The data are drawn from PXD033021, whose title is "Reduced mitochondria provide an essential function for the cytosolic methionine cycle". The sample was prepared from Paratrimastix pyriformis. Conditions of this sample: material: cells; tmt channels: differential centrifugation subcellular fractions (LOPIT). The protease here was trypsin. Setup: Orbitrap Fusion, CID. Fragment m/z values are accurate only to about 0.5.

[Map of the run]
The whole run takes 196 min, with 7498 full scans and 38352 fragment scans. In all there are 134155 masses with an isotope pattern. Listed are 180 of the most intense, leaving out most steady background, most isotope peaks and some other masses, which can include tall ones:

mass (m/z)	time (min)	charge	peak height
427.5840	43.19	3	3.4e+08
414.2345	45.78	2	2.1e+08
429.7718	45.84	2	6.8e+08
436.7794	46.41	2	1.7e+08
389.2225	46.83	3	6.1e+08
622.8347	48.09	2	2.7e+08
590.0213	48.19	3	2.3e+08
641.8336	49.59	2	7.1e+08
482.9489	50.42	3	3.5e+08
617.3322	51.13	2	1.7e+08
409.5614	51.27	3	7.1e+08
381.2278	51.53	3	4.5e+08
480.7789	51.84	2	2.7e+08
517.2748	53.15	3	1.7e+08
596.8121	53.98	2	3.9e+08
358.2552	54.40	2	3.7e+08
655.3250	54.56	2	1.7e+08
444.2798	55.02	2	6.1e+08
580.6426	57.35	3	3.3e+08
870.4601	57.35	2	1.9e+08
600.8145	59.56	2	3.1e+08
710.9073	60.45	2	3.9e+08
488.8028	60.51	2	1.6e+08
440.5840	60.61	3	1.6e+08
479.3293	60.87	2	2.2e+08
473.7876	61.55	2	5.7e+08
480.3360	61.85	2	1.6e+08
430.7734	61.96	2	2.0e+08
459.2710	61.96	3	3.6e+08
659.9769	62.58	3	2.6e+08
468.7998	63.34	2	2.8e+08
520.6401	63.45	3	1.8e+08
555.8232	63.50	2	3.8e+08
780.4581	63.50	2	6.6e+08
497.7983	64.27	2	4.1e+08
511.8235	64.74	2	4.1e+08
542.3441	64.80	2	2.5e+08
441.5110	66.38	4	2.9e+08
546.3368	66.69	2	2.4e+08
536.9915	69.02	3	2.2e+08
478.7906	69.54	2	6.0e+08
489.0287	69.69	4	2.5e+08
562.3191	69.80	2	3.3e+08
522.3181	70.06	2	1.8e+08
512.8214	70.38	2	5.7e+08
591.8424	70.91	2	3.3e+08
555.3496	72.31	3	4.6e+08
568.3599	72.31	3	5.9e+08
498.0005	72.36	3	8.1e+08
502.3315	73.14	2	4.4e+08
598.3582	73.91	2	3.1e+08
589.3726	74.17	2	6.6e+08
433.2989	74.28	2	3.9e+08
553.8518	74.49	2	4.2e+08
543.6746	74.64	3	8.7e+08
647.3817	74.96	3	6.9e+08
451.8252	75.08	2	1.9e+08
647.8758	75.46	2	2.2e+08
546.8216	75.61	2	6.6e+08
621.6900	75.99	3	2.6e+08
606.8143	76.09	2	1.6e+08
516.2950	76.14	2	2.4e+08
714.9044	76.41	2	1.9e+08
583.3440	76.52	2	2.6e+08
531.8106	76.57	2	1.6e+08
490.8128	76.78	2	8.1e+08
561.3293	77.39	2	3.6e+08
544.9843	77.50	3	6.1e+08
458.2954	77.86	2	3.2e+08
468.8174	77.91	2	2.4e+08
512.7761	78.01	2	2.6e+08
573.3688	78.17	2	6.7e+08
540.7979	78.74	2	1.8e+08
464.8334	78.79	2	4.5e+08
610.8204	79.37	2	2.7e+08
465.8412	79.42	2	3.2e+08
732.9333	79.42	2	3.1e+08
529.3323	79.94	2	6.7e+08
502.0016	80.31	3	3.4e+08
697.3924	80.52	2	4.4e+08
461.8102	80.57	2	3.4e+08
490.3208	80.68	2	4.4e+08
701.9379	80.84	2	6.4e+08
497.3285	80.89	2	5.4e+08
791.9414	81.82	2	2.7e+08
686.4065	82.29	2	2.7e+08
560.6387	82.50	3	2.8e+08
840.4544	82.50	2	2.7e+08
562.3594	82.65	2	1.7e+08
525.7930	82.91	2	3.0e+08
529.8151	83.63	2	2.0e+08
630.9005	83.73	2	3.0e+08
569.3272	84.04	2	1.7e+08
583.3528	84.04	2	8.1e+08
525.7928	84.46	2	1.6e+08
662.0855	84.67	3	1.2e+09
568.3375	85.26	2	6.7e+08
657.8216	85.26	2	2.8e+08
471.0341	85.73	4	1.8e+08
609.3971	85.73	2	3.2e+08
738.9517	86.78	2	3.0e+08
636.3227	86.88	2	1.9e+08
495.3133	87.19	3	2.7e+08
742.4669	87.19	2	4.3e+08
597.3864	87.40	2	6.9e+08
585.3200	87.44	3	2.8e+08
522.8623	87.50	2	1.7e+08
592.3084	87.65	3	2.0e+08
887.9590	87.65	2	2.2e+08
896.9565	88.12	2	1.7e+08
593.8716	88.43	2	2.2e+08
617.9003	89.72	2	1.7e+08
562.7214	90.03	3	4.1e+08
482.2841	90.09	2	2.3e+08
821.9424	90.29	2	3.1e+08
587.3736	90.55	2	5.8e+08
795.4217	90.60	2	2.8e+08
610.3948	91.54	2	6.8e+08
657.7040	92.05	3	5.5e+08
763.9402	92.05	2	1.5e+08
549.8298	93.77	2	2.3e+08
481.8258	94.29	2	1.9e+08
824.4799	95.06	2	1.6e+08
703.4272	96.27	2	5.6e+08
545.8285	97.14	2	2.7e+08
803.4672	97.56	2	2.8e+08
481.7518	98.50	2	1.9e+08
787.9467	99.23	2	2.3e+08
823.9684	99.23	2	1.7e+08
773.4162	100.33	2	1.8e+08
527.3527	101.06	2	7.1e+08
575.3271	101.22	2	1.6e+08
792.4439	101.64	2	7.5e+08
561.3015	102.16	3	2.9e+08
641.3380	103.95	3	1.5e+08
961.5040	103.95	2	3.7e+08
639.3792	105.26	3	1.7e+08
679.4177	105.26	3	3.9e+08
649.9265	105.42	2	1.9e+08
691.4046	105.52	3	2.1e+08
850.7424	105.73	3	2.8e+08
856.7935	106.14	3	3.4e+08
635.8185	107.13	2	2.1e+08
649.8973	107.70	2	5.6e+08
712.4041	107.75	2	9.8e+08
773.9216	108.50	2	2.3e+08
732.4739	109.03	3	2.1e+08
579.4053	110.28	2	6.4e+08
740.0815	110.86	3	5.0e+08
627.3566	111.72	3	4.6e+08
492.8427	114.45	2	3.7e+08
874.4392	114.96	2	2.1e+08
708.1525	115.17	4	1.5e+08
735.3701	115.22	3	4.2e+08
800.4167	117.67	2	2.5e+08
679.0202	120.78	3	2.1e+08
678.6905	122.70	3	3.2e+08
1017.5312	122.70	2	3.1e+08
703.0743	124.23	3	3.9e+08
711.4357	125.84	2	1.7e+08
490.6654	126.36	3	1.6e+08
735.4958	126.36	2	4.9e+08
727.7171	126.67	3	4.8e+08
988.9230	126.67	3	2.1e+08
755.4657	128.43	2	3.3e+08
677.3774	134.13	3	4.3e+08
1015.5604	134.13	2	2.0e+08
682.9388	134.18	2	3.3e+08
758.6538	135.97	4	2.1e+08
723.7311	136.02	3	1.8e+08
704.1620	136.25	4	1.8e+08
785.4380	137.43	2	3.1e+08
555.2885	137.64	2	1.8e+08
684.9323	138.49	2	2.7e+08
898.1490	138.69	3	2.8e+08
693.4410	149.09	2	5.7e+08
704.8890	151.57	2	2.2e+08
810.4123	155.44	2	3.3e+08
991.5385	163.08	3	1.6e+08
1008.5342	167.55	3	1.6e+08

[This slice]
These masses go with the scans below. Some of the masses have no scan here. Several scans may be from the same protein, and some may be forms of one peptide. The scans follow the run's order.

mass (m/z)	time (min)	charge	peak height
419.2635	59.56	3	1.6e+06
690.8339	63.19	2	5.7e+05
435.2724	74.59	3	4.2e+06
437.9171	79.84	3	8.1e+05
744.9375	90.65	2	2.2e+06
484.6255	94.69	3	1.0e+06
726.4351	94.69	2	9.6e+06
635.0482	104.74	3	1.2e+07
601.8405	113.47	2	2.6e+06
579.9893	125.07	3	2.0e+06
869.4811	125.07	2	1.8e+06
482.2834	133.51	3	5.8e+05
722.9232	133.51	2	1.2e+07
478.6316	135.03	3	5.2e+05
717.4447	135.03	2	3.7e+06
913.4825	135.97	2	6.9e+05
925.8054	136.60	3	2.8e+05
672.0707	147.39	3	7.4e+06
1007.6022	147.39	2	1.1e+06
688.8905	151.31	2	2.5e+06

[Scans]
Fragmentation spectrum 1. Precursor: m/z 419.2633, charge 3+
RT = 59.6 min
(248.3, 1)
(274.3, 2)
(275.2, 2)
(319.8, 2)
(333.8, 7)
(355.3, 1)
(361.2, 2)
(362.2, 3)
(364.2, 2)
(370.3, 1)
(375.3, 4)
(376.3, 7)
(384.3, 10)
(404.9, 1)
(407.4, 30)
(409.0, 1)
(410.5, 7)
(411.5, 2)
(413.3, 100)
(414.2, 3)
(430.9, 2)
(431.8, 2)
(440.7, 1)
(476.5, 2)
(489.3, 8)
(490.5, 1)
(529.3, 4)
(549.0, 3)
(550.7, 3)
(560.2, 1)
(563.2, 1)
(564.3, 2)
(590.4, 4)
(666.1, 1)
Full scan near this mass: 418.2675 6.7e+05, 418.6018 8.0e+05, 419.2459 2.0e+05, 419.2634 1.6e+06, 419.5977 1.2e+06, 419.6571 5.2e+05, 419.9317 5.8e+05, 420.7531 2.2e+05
Possible identities:
#1 [+229.1629]-LADHTLK[+229.1629]: high
Peaks accounted for: y1 = 376.3, y2 = 489.3, y3 = 590.4, b3 = 529.3, b4++ = 333.8, b5++ = 384.3, b5-H2O++ = 375.3, p-H2O+++ = 413.3, y2 isotope = 490.5

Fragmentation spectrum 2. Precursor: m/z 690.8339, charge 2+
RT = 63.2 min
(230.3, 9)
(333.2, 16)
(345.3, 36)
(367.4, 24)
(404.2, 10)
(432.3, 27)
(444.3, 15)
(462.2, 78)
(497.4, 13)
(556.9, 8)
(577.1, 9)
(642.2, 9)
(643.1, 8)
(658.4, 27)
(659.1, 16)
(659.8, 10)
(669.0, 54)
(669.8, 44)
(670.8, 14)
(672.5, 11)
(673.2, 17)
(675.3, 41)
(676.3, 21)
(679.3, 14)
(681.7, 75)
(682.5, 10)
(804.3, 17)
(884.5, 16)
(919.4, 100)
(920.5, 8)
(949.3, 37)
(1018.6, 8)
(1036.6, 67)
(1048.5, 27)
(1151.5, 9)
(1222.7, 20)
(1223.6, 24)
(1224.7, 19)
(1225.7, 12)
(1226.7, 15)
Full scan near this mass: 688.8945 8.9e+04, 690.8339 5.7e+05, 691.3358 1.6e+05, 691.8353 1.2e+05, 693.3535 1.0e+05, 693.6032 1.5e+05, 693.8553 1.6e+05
Possible identities:
#1 [+229.1629]-DSPFQDETGR: very high
Peaks accounted for: y3 = 333.2, y4 = 462.2, y5 = 577.1, y8 = 949.3, y9 = 1036.6, b1 = 345.3, b2 = 432.3, b5 = 804.3, b6 = 919.4, b7 = 1048.5, y4-H2O = 444.3, b4-H2O = 658.4, a2 = 404.2, p-H2O++ = 681.7, b6 isotope = 920.5

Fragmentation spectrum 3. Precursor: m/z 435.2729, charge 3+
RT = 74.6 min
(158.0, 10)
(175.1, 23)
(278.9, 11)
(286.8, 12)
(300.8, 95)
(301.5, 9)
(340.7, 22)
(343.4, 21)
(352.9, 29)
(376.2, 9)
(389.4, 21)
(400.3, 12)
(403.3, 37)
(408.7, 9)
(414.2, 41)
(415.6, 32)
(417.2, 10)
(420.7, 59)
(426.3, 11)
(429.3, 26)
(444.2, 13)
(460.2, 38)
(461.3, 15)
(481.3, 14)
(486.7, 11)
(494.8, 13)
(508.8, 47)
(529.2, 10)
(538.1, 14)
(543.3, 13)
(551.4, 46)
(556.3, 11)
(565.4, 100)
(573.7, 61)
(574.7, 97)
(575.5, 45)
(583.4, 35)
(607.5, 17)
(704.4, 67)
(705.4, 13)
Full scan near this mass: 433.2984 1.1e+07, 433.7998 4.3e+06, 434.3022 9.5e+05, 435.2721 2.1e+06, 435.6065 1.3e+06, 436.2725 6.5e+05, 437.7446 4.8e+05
Possible identities:
#1 [+229.1629]-LTRPFATLR: very high
Peaks accounted for: y1 = 175.1, y3 = 389.4, y4 = 460.2, y5 = 607.5, y6 = 704.4, y6++ = 352.9, y8++ = 481.3, b1 = 343.4, b2 = 444.2, b3++ = 300.8, b7++ = 508.8, b8++ = 565.4, b2-H2O = 426.3, y4 isotope = 461.3, y6 isotope = 705.4

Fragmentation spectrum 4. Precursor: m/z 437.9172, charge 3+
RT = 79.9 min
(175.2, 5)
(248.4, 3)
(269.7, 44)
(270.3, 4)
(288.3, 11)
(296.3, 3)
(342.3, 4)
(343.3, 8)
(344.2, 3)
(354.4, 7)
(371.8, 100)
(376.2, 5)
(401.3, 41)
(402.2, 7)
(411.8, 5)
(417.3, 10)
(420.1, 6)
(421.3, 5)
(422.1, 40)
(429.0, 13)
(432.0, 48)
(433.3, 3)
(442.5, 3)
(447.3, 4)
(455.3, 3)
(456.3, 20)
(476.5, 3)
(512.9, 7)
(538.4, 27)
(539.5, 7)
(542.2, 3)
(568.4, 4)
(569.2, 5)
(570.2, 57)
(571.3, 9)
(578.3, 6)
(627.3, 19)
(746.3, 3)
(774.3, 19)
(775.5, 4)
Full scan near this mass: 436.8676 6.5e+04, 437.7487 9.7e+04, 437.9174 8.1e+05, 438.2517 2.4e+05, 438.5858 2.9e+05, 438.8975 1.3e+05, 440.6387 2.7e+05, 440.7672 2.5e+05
Possible identities:
#1 [+229.1629]-PQDGFHLLR: very high
Peaks accounted for: y1 = 175.2, y2 = 288.3, y3 = 401.3, y4 = 538.4, y4++ = 269.7, y5++ = 343.3, y6++ = 371.8, y7++ = 429.0, b2 = 455.3, b3 = 570.2, b4 = 627.3, b5 = 774.3, b6++ = 456.3, b7++ = 512.9, b8++ = 569.2, b6-H2O++ = 447.3, a3 = 542.2, p-H2O+++ = 432.0, y3 isotope = 402.2, y4 isotope = 539.5, b3 isotope = 571.3

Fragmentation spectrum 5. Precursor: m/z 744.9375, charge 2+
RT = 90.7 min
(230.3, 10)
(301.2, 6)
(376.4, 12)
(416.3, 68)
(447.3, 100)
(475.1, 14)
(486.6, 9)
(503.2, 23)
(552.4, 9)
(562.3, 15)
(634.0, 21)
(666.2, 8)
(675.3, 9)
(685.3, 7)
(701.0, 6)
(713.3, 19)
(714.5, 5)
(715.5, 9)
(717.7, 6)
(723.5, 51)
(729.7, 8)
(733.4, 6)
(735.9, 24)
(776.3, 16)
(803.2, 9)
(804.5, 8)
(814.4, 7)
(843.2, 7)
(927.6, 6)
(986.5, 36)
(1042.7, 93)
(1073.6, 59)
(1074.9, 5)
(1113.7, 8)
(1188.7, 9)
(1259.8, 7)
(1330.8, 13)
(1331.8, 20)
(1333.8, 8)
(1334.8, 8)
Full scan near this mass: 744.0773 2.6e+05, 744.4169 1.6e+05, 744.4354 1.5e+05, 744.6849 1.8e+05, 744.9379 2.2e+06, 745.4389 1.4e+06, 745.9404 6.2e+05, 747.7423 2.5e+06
Possible identities:
#1 [+229.1629]-ADSPITLDAK[+229.1629]: very high
Peaks accounted for: y1 = 376.4, y2 = 447.3, y3 = 562.3, y4 = 675.3, y5 = 776.3, y7 = 986.5, y8 = 1073.6, y9 = 1188.7, b1 = 301.2, b2 = 416.3, b3 = 503.2, b5 = 713.3, b6 = 814.4, b7 = 927.6, b8 = 1042.7, b9 = 1113.7, a3 = 475.1, a5 = 685.3, p-H2O++ = 735.9

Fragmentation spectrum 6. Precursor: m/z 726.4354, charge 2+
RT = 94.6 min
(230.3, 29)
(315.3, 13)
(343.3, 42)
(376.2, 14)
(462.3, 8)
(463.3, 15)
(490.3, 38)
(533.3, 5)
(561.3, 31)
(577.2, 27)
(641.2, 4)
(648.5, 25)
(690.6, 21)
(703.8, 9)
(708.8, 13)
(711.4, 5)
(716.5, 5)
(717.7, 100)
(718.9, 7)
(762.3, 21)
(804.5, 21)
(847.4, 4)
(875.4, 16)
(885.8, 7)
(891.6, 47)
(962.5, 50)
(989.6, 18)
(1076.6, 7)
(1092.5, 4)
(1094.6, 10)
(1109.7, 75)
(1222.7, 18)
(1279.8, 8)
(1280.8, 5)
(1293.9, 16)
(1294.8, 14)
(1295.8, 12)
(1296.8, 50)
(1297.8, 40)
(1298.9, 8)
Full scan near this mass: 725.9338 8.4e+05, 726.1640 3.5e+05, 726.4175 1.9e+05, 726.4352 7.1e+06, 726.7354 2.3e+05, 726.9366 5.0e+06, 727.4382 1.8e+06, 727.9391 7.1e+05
Possible identities:
#1 [+229.1629]-LFASNLNSK[+229.1629]: very high
Peaks accounted for: y1 = 376.2, y2 = 463.3, y3 = 577.2, y4 = 690.6, y5 = 804.5, y6 = 891.6, y7 = 962.5, y8 = 1109.7, b1 = 343.3, b2 = 490.3, b3 = 561.3, b4 = 648.5, b5 = 762.3, b6 = 875.4, b7 = 989.6, b8 = 1076.6, y8-NH3 = 1092.5, a1 = 315.3, a2 = 462.3, a3 = 533.3, a6 = 847.4, p-H2O++ = 717.7

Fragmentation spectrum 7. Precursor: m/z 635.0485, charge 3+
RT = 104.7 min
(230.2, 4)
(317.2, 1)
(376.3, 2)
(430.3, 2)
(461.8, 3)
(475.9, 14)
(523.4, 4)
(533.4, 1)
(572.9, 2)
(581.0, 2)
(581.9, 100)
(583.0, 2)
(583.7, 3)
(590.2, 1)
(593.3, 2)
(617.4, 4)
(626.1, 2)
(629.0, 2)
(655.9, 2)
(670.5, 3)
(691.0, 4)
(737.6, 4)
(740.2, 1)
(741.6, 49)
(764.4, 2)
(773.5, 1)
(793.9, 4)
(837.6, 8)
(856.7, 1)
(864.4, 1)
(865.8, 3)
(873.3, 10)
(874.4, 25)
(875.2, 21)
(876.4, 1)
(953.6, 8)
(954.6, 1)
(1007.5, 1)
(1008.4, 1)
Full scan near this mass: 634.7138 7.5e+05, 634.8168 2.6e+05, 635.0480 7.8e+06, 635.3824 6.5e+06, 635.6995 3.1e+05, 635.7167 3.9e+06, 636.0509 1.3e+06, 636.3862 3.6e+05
Possible identities:
#1 [+229.1629]-SLYK[+229.1629]PDAFFK[+229.1629]: very high
Peaks accounted for: y1 = 376.3, y2 = 523.4, y3 = 670.5, y4 = 741.6, y6 = 953.6, y7++ = 655.9, y8++ = 737.6, y9++ = 793.9, b1 = 317.2, b2 = 430.3, b4++ = 475.9, b6++ = 581.9, b7++ = 617.4, b8++ = 691.0, b9++ = 764.4, p-H2O+++ = 629.0, y6 isotope = 954.6

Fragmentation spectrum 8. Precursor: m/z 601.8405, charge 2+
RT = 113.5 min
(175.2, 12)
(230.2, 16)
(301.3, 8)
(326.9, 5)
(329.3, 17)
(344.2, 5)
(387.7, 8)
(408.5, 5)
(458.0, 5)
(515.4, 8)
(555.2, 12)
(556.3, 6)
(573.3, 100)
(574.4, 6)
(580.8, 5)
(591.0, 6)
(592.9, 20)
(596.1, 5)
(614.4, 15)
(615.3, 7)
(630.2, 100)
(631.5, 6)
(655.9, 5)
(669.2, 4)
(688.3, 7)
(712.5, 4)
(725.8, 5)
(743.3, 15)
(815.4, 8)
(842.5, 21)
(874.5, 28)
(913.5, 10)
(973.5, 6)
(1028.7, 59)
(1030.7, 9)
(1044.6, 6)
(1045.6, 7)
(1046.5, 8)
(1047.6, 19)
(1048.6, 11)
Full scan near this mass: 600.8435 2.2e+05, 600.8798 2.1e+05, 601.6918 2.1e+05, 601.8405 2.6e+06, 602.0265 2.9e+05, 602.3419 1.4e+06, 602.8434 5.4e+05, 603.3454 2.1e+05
Possible identities:
#1 [+229.1629]-VWDLVADR: very high
Peaks accounted for: y1 = 175.2, y5 = 573.3, y6 = 688.3, y7 = 874.5, b1 = 329.3, b2 = 515.4, b3 = 630.2, b4 = 743.3, b5 = 842.5, b6 = 913.5, b7 = 1028.7, y3-NH3 = 344.2, y5-H2O = 555.2, a1 = 301.3, p-H2O++ = 592.9, y5 isotope = 574.4

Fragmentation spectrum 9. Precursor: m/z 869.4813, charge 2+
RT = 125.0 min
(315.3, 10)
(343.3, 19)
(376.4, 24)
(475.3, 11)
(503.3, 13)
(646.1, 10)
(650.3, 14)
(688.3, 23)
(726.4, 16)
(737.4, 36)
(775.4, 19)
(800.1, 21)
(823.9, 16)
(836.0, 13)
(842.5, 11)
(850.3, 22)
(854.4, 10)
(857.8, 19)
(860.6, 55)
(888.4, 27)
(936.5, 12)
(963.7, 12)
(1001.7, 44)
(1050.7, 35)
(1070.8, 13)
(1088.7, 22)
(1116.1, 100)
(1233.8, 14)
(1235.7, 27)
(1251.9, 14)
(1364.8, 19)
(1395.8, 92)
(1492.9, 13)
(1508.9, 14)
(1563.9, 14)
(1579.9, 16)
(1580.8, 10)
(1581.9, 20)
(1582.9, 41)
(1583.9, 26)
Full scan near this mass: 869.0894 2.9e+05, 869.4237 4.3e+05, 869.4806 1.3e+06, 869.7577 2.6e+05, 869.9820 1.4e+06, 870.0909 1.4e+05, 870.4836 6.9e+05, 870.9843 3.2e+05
Possible identities:
#1 [+229.1629]-IC[+57.0215]GQSLISYLQAR: very high
Peaks accounted for: y5 = 650.3, y6 = 737.4, y7 = 850.3, y8 = 963.7, y9 = 1050.7, y11 = 1235.7, y12 = 1395.8, b1 = 343.3, b2 = 503.3, b4 = 688.3, b5 = 775.4, b6 = 888.4, b7 = 1001.7, b8 = 1088.7, b9 = 1251.9, b10 = 1364.8, b11 = 1492.9, b12 = 1563.9, b8-H2O = 1070.8, b9-H2O = 1233.8, a1 = 315.3, a2 = 475.3, p-H2O++ = 860.6

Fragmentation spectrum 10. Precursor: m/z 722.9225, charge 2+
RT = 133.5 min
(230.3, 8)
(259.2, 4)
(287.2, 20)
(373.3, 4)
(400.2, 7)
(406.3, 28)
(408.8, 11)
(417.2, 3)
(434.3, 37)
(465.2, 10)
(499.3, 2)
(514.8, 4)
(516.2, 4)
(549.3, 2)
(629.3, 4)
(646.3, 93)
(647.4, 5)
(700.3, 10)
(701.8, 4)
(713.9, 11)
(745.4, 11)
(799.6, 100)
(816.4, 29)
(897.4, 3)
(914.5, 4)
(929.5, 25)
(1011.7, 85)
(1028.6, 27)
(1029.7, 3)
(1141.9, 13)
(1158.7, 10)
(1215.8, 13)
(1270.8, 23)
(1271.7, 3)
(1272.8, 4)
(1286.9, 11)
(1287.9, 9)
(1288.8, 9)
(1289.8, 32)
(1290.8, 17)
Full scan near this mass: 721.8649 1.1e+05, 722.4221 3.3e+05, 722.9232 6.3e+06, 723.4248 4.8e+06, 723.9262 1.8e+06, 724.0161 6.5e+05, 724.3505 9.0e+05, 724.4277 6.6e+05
Possible identities:
#1 [+229.1629]-GFPDVALVLER: very high
Peaks accounted for: y3 = 417.2, y4 = 516.2, y6 = 700.3, y7 = 799.6, y8 = 914.5, y9 = 1011.7, y10 = 1158.7, b1 = 287.2, b2 = 434.3, b4 = 646.3, b5 = 745.4, b6 = 816.4, b7 = 929.5, b8 = 1028.6, b9 = 1141.9, b10 = 1270.8, y4-NH3 = 499.3, y8-NH3 = 897.4, a1 = 259.2, a2 = 406.3, p-H2O++ = 713.9, b4 isotope = 647.4, b8 isotope = 1029.7, b10 isotope = 1271.7

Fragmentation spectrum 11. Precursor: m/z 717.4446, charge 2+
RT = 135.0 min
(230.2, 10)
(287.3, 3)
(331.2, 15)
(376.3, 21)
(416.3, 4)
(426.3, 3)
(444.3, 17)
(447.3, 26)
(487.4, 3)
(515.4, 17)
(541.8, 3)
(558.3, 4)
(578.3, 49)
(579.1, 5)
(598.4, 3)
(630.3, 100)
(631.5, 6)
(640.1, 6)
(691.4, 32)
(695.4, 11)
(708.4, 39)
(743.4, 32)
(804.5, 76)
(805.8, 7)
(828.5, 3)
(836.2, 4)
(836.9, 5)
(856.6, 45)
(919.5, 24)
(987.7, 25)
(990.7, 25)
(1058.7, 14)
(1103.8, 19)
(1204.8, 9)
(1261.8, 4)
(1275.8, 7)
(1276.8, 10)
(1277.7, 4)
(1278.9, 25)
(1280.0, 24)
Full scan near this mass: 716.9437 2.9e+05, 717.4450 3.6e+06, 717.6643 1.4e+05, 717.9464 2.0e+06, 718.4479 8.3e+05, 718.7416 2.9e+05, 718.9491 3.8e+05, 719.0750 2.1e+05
Possible identities:
#1 [+229.1629]-TLADLIMAK[+229.1629]: very high
Peaks accounted for: y1 = 376.3, y2 = 447.3, y3 = 578.3, y4 = 691.4, y5 = 804.5, y6 = 919.5, y7 = 990.7, y8 = 1103.8, b1 = 331.2, b2 = 444.3, b3 = 515.4, b4 = 630.3, b5 = 743.4, b6 = 856.6, b7 = 987.7, b8 = 1058.7, b2-H2O = 426.3, a2 = 416.3, a3 = 487.4, a6 = 828.5, p-H2O++ = 708.4, y3 isotope = 579.1

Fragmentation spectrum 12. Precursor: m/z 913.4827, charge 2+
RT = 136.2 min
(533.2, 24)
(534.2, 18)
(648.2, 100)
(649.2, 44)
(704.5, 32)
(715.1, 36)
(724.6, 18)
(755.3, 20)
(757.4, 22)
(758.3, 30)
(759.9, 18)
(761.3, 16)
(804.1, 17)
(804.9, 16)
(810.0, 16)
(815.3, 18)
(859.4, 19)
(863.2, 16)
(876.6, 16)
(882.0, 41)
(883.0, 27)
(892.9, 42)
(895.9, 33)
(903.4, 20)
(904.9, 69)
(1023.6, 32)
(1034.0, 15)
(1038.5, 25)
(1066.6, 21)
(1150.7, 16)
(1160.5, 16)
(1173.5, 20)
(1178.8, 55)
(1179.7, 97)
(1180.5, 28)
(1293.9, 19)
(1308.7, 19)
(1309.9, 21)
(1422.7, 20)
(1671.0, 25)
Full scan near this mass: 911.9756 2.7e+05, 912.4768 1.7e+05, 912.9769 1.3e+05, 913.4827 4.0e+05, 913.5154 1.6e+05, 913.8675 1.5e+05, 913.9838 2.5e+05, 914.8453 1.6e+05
Possible identities:
#1 [+229.1629]-SSEDGVVYLELMVR: very high
Peaks accounted for: y10 = 1178.8, y11 = 1293.9, y12 = 1422.7, y13++ = 755.3, b3 = 533.2, b4 = 648.2, b7 = 903.4, b8 = 1066.6, b9 = 1179.7, b10 = 1308.7, a8 = 1038.5, p-H2O++ = 904.9, b4 isotope = 649.2

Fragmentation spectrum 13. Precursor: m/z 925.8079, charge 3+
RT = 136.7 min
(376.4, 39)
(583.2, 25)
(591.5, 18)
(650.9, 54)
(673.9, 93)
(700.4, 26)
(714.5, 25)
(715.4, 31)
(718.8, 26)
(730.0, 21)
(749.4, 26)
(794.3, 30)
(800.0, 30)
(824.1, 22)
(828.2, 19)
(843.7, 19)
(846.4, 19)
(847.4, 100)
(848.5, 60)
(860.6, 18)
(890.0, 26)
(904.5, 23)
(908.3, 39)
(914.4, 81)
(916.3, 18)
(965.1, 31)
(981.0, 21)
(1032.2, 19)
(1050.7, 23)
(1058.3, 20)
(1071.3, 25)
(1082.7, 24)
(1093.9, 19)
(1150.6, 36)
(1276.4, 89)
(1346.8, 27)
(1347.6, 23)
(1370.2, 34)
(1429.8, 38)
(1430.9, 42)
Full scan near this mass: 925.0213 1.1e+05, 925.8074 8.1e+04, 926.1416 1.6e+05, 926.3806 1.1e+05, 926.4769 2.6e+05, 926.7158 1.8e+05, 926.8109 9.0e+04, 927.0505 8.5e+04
Possible identities:
#1 [+229.1629]-MEPIFPEQVEPVSWQNSDGK[+229.1629]: high
Peaks accounted for: y1 = 376.4, y5 = 749.4, y8 = 1150.6, y10 = 1346.8, y10++ = 673.9, y14++ = 916.3, y15++ = 965.1, b4 = 700.4, b5 = 847.4, b9++ = 650.9, b10 = 1429.8, b10++ = 715.4, b16++ = 1071.3, b5 isotope = 848.5, y10 isotope = 1347.6

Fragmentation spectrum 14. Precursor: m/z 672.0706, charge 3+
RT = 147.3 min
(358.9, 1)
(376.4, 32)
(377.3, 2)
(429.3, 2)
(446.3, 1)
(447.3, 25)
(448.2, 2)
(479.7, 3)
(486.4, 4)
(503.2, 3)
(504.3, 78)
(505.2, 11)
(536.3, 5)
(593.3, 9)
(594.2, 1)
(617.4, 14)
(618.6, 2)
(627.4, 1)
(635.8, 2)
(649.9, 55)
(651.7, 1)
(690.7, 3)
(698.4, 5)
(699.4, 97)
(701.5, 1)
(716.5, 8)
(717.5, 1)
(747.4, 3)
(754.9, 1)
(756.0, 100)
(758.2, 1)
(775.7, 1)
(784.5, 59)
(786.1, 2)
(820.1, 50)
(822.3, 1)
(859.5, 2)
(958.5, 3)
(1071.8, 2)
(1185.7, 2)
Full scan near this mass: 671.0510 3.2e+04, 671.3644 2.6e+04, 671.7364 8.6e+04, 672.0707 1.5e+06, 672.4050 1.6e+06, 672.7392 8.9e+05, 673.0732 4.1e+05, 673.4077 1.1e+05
Possible identities:
#1 [+229.1629]-GLSNEEVLNIVLGAK[+229.1629]: very high
Peaks accounted for: y1 = 376.4, y2 = 447.3, y3 = 504.3, y4 = 617.4, y5 = 716.5, b7 = 958.5, b7++ = 479.7, b8 = 1071.8, b8++ = 536.3, b9 = 1185.7, b9++ = 593.3, b10++ = 649.9, b11++ = 699.4, b12++ = 756.0, b13++ = 784.5, b14++ = 820.1, y2-H2O = 429.3, y3-H2O = 486.4, y1 isotope = 377.3, y2 isotope = 448.2, y3 isotope = 505.2, y4 isotope = 618.6, y5 isotope = 717.5

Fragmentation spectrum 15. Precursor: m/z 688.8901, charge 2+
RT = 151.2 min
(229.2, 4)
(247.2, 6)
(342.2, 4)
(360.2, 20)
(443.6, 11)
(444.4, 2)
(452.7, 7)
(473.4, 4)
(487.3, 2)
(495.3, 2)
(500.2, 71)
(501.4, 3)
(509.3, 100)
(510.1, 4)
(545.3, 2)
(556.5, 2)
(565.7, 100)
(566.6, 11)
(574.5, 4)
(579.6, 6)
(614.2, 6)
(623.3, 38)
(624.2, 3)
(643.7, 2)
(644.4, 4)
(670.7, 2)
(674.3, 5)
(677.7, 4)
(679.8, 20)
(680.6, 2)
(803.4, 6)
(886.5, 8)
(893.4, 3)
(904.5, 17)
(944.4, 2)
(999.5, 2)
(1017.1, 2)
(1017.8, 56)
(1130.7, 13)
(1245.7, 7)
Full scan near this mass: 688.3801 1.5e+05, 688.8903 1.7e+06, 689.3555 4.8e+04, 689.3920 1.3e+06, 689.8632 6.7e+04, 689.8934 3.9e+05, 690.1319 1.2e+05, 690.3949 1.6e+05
Possible identities:
#1 [+229.1629]-TITEETILDL: very high
Peaks accounted for: y2 = 247.2, y3 = 360.2, y4 = 473.4, y5 = 574.5, b3 = 545.3, b5 = 803.4, b6 = 904.5, b8 = 1130.7, b9 = 1245.7, y2-H2O = 229.2, y3-H2O = 342.2, b6-H2O = 886.5, b7-H2O = 999.5, p-H2O++ = 679.8

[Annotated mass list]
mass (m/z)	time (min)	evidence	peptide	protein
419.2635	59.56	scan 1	[+229.1629]-LADHTLK[+229.1629]	adenosine deaminase (A0ABQ8UL16)
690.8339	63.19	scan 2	[+229.1629]-DSPFQDETGR	Uncharacterized protein (A0ABQ8UJE6)
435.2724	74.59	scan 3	[+229.1629]-LTRPFATLR	Coatomer subunit alpha (CopA) (A0ABQ8UL54)
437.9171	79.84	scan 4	[+229.1629]-PQDGFHLLR	Uncharacterized protein (A0ABQ8UJE6)
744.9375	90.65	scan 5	[+229.1629]-ADSPITLDAK[+229.1629]	Uncharacterized protein (A0ABQ8UJE6)
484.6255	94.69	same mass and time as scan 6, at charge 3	[+229.1629]-LFASNLNSK[+229.1629]	Cell adhesion protein byn-1 (A0ABQ8U7N8)
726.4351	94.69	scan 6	[+229.1629]-LFASNLNSK[+229.1629]	Cell adhesion protein byn-1 (A0ABQ8U7N8)
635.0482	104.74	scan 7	[+229.1629]-SLYK[+229.1629]PDAFFK[+229.1629]	Cell adhesion protein byn-1 (A0ABQ8U7N8)
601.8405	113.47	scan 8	[+229.1629]-VWDLVADR	Transcription factor unc-37 (A0ABQ8U5E3)
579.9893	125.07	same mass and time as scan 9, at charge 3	[+229.1629]-IC[+57.0215]GQSLISYLQAR	Coatomer subunit alpha (CopA) (A0ABQ8UL54)
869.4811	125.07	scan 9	[+229.1629]-IC[+57.0215]GQSLISYLQAR	Coatomer subunit alpha (CopA) (A0ABQ8UL54)
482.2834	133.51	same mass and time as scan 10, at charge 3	[+229.1629]-GFPDVALVLER	Coatomer subunit alpha (CopA) (A0ABQ8UL54)
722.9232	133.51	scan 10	[+229.1629]-GFPDVALVLER	Coatomer subunit alpha (CopA) (A0ABQ8UL54)
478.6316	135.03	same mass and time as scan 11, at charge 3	[+229.1629]-TLADLIMAK[+229.1629]	Cell adhesion protein byn-1 (A0ABQ8U7N8)
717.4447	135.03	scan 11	[+229.1629]-TLADLIMAK[+229.1629]	Cell adhesion protein byn-1 (A0ABQ8U7N8)
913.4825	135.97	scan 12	[+229.1629]-SSEDGVVYLELMVR	adenosine deaminase (A0ABQ8UL16)
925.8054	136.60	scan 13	[+229.1629]-MEPIFPEQVEPVSWQNSDGK[+229.1629]	Uncharacterized protein (A0ABQ8UJE6)
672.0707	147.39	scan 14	[+229.1629]-GLSNEEVLNIVLGAK[+229.1629]	adenosine deaminase (A0ABQ8UL16)
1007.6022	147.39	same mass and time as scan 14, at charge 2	[+229.1629]-GLSNEEVLNIVLGAK[+229.1629]	adenosine deaminase (A0ABQ8UL16)
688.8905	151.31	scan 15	[+229.1629]-TITEETILDL	Cell adhesion protein byn-1 (A0ABQ8U7N8)

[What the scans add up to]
- Scans 1, 12 and 14: 3 peptides of adenosine deaminase (PAPYR_4924, A0ABQ8UL16). These scans cover residues 533-568 of its 885 residues.
- Scans 2, 4, 5 and 13: 4 peptides of Uncharacterized protein (PAPYR_4640, A0ABQ8UJE6). These scans cover residues 29-37, 68-77, 105-114 and 284-303 of its 536 residues.
- Scans 3, 9 and 10: 3 peptides of Coatomer subunit alpha (CopA) (PAPYR_4014, A0ABQ8UL54). These scans cover residues 366-374 and 648-671 of its 1286 residues.
- Scans 6, 7, 11 and 15: 4 peptides of Cell adhesion protein byn-1 (PAPYR_10882, A0ABQ8U7N8). These scans cover residues 175-183, 285-293, 328-337 and 537-546 of its 546 residues.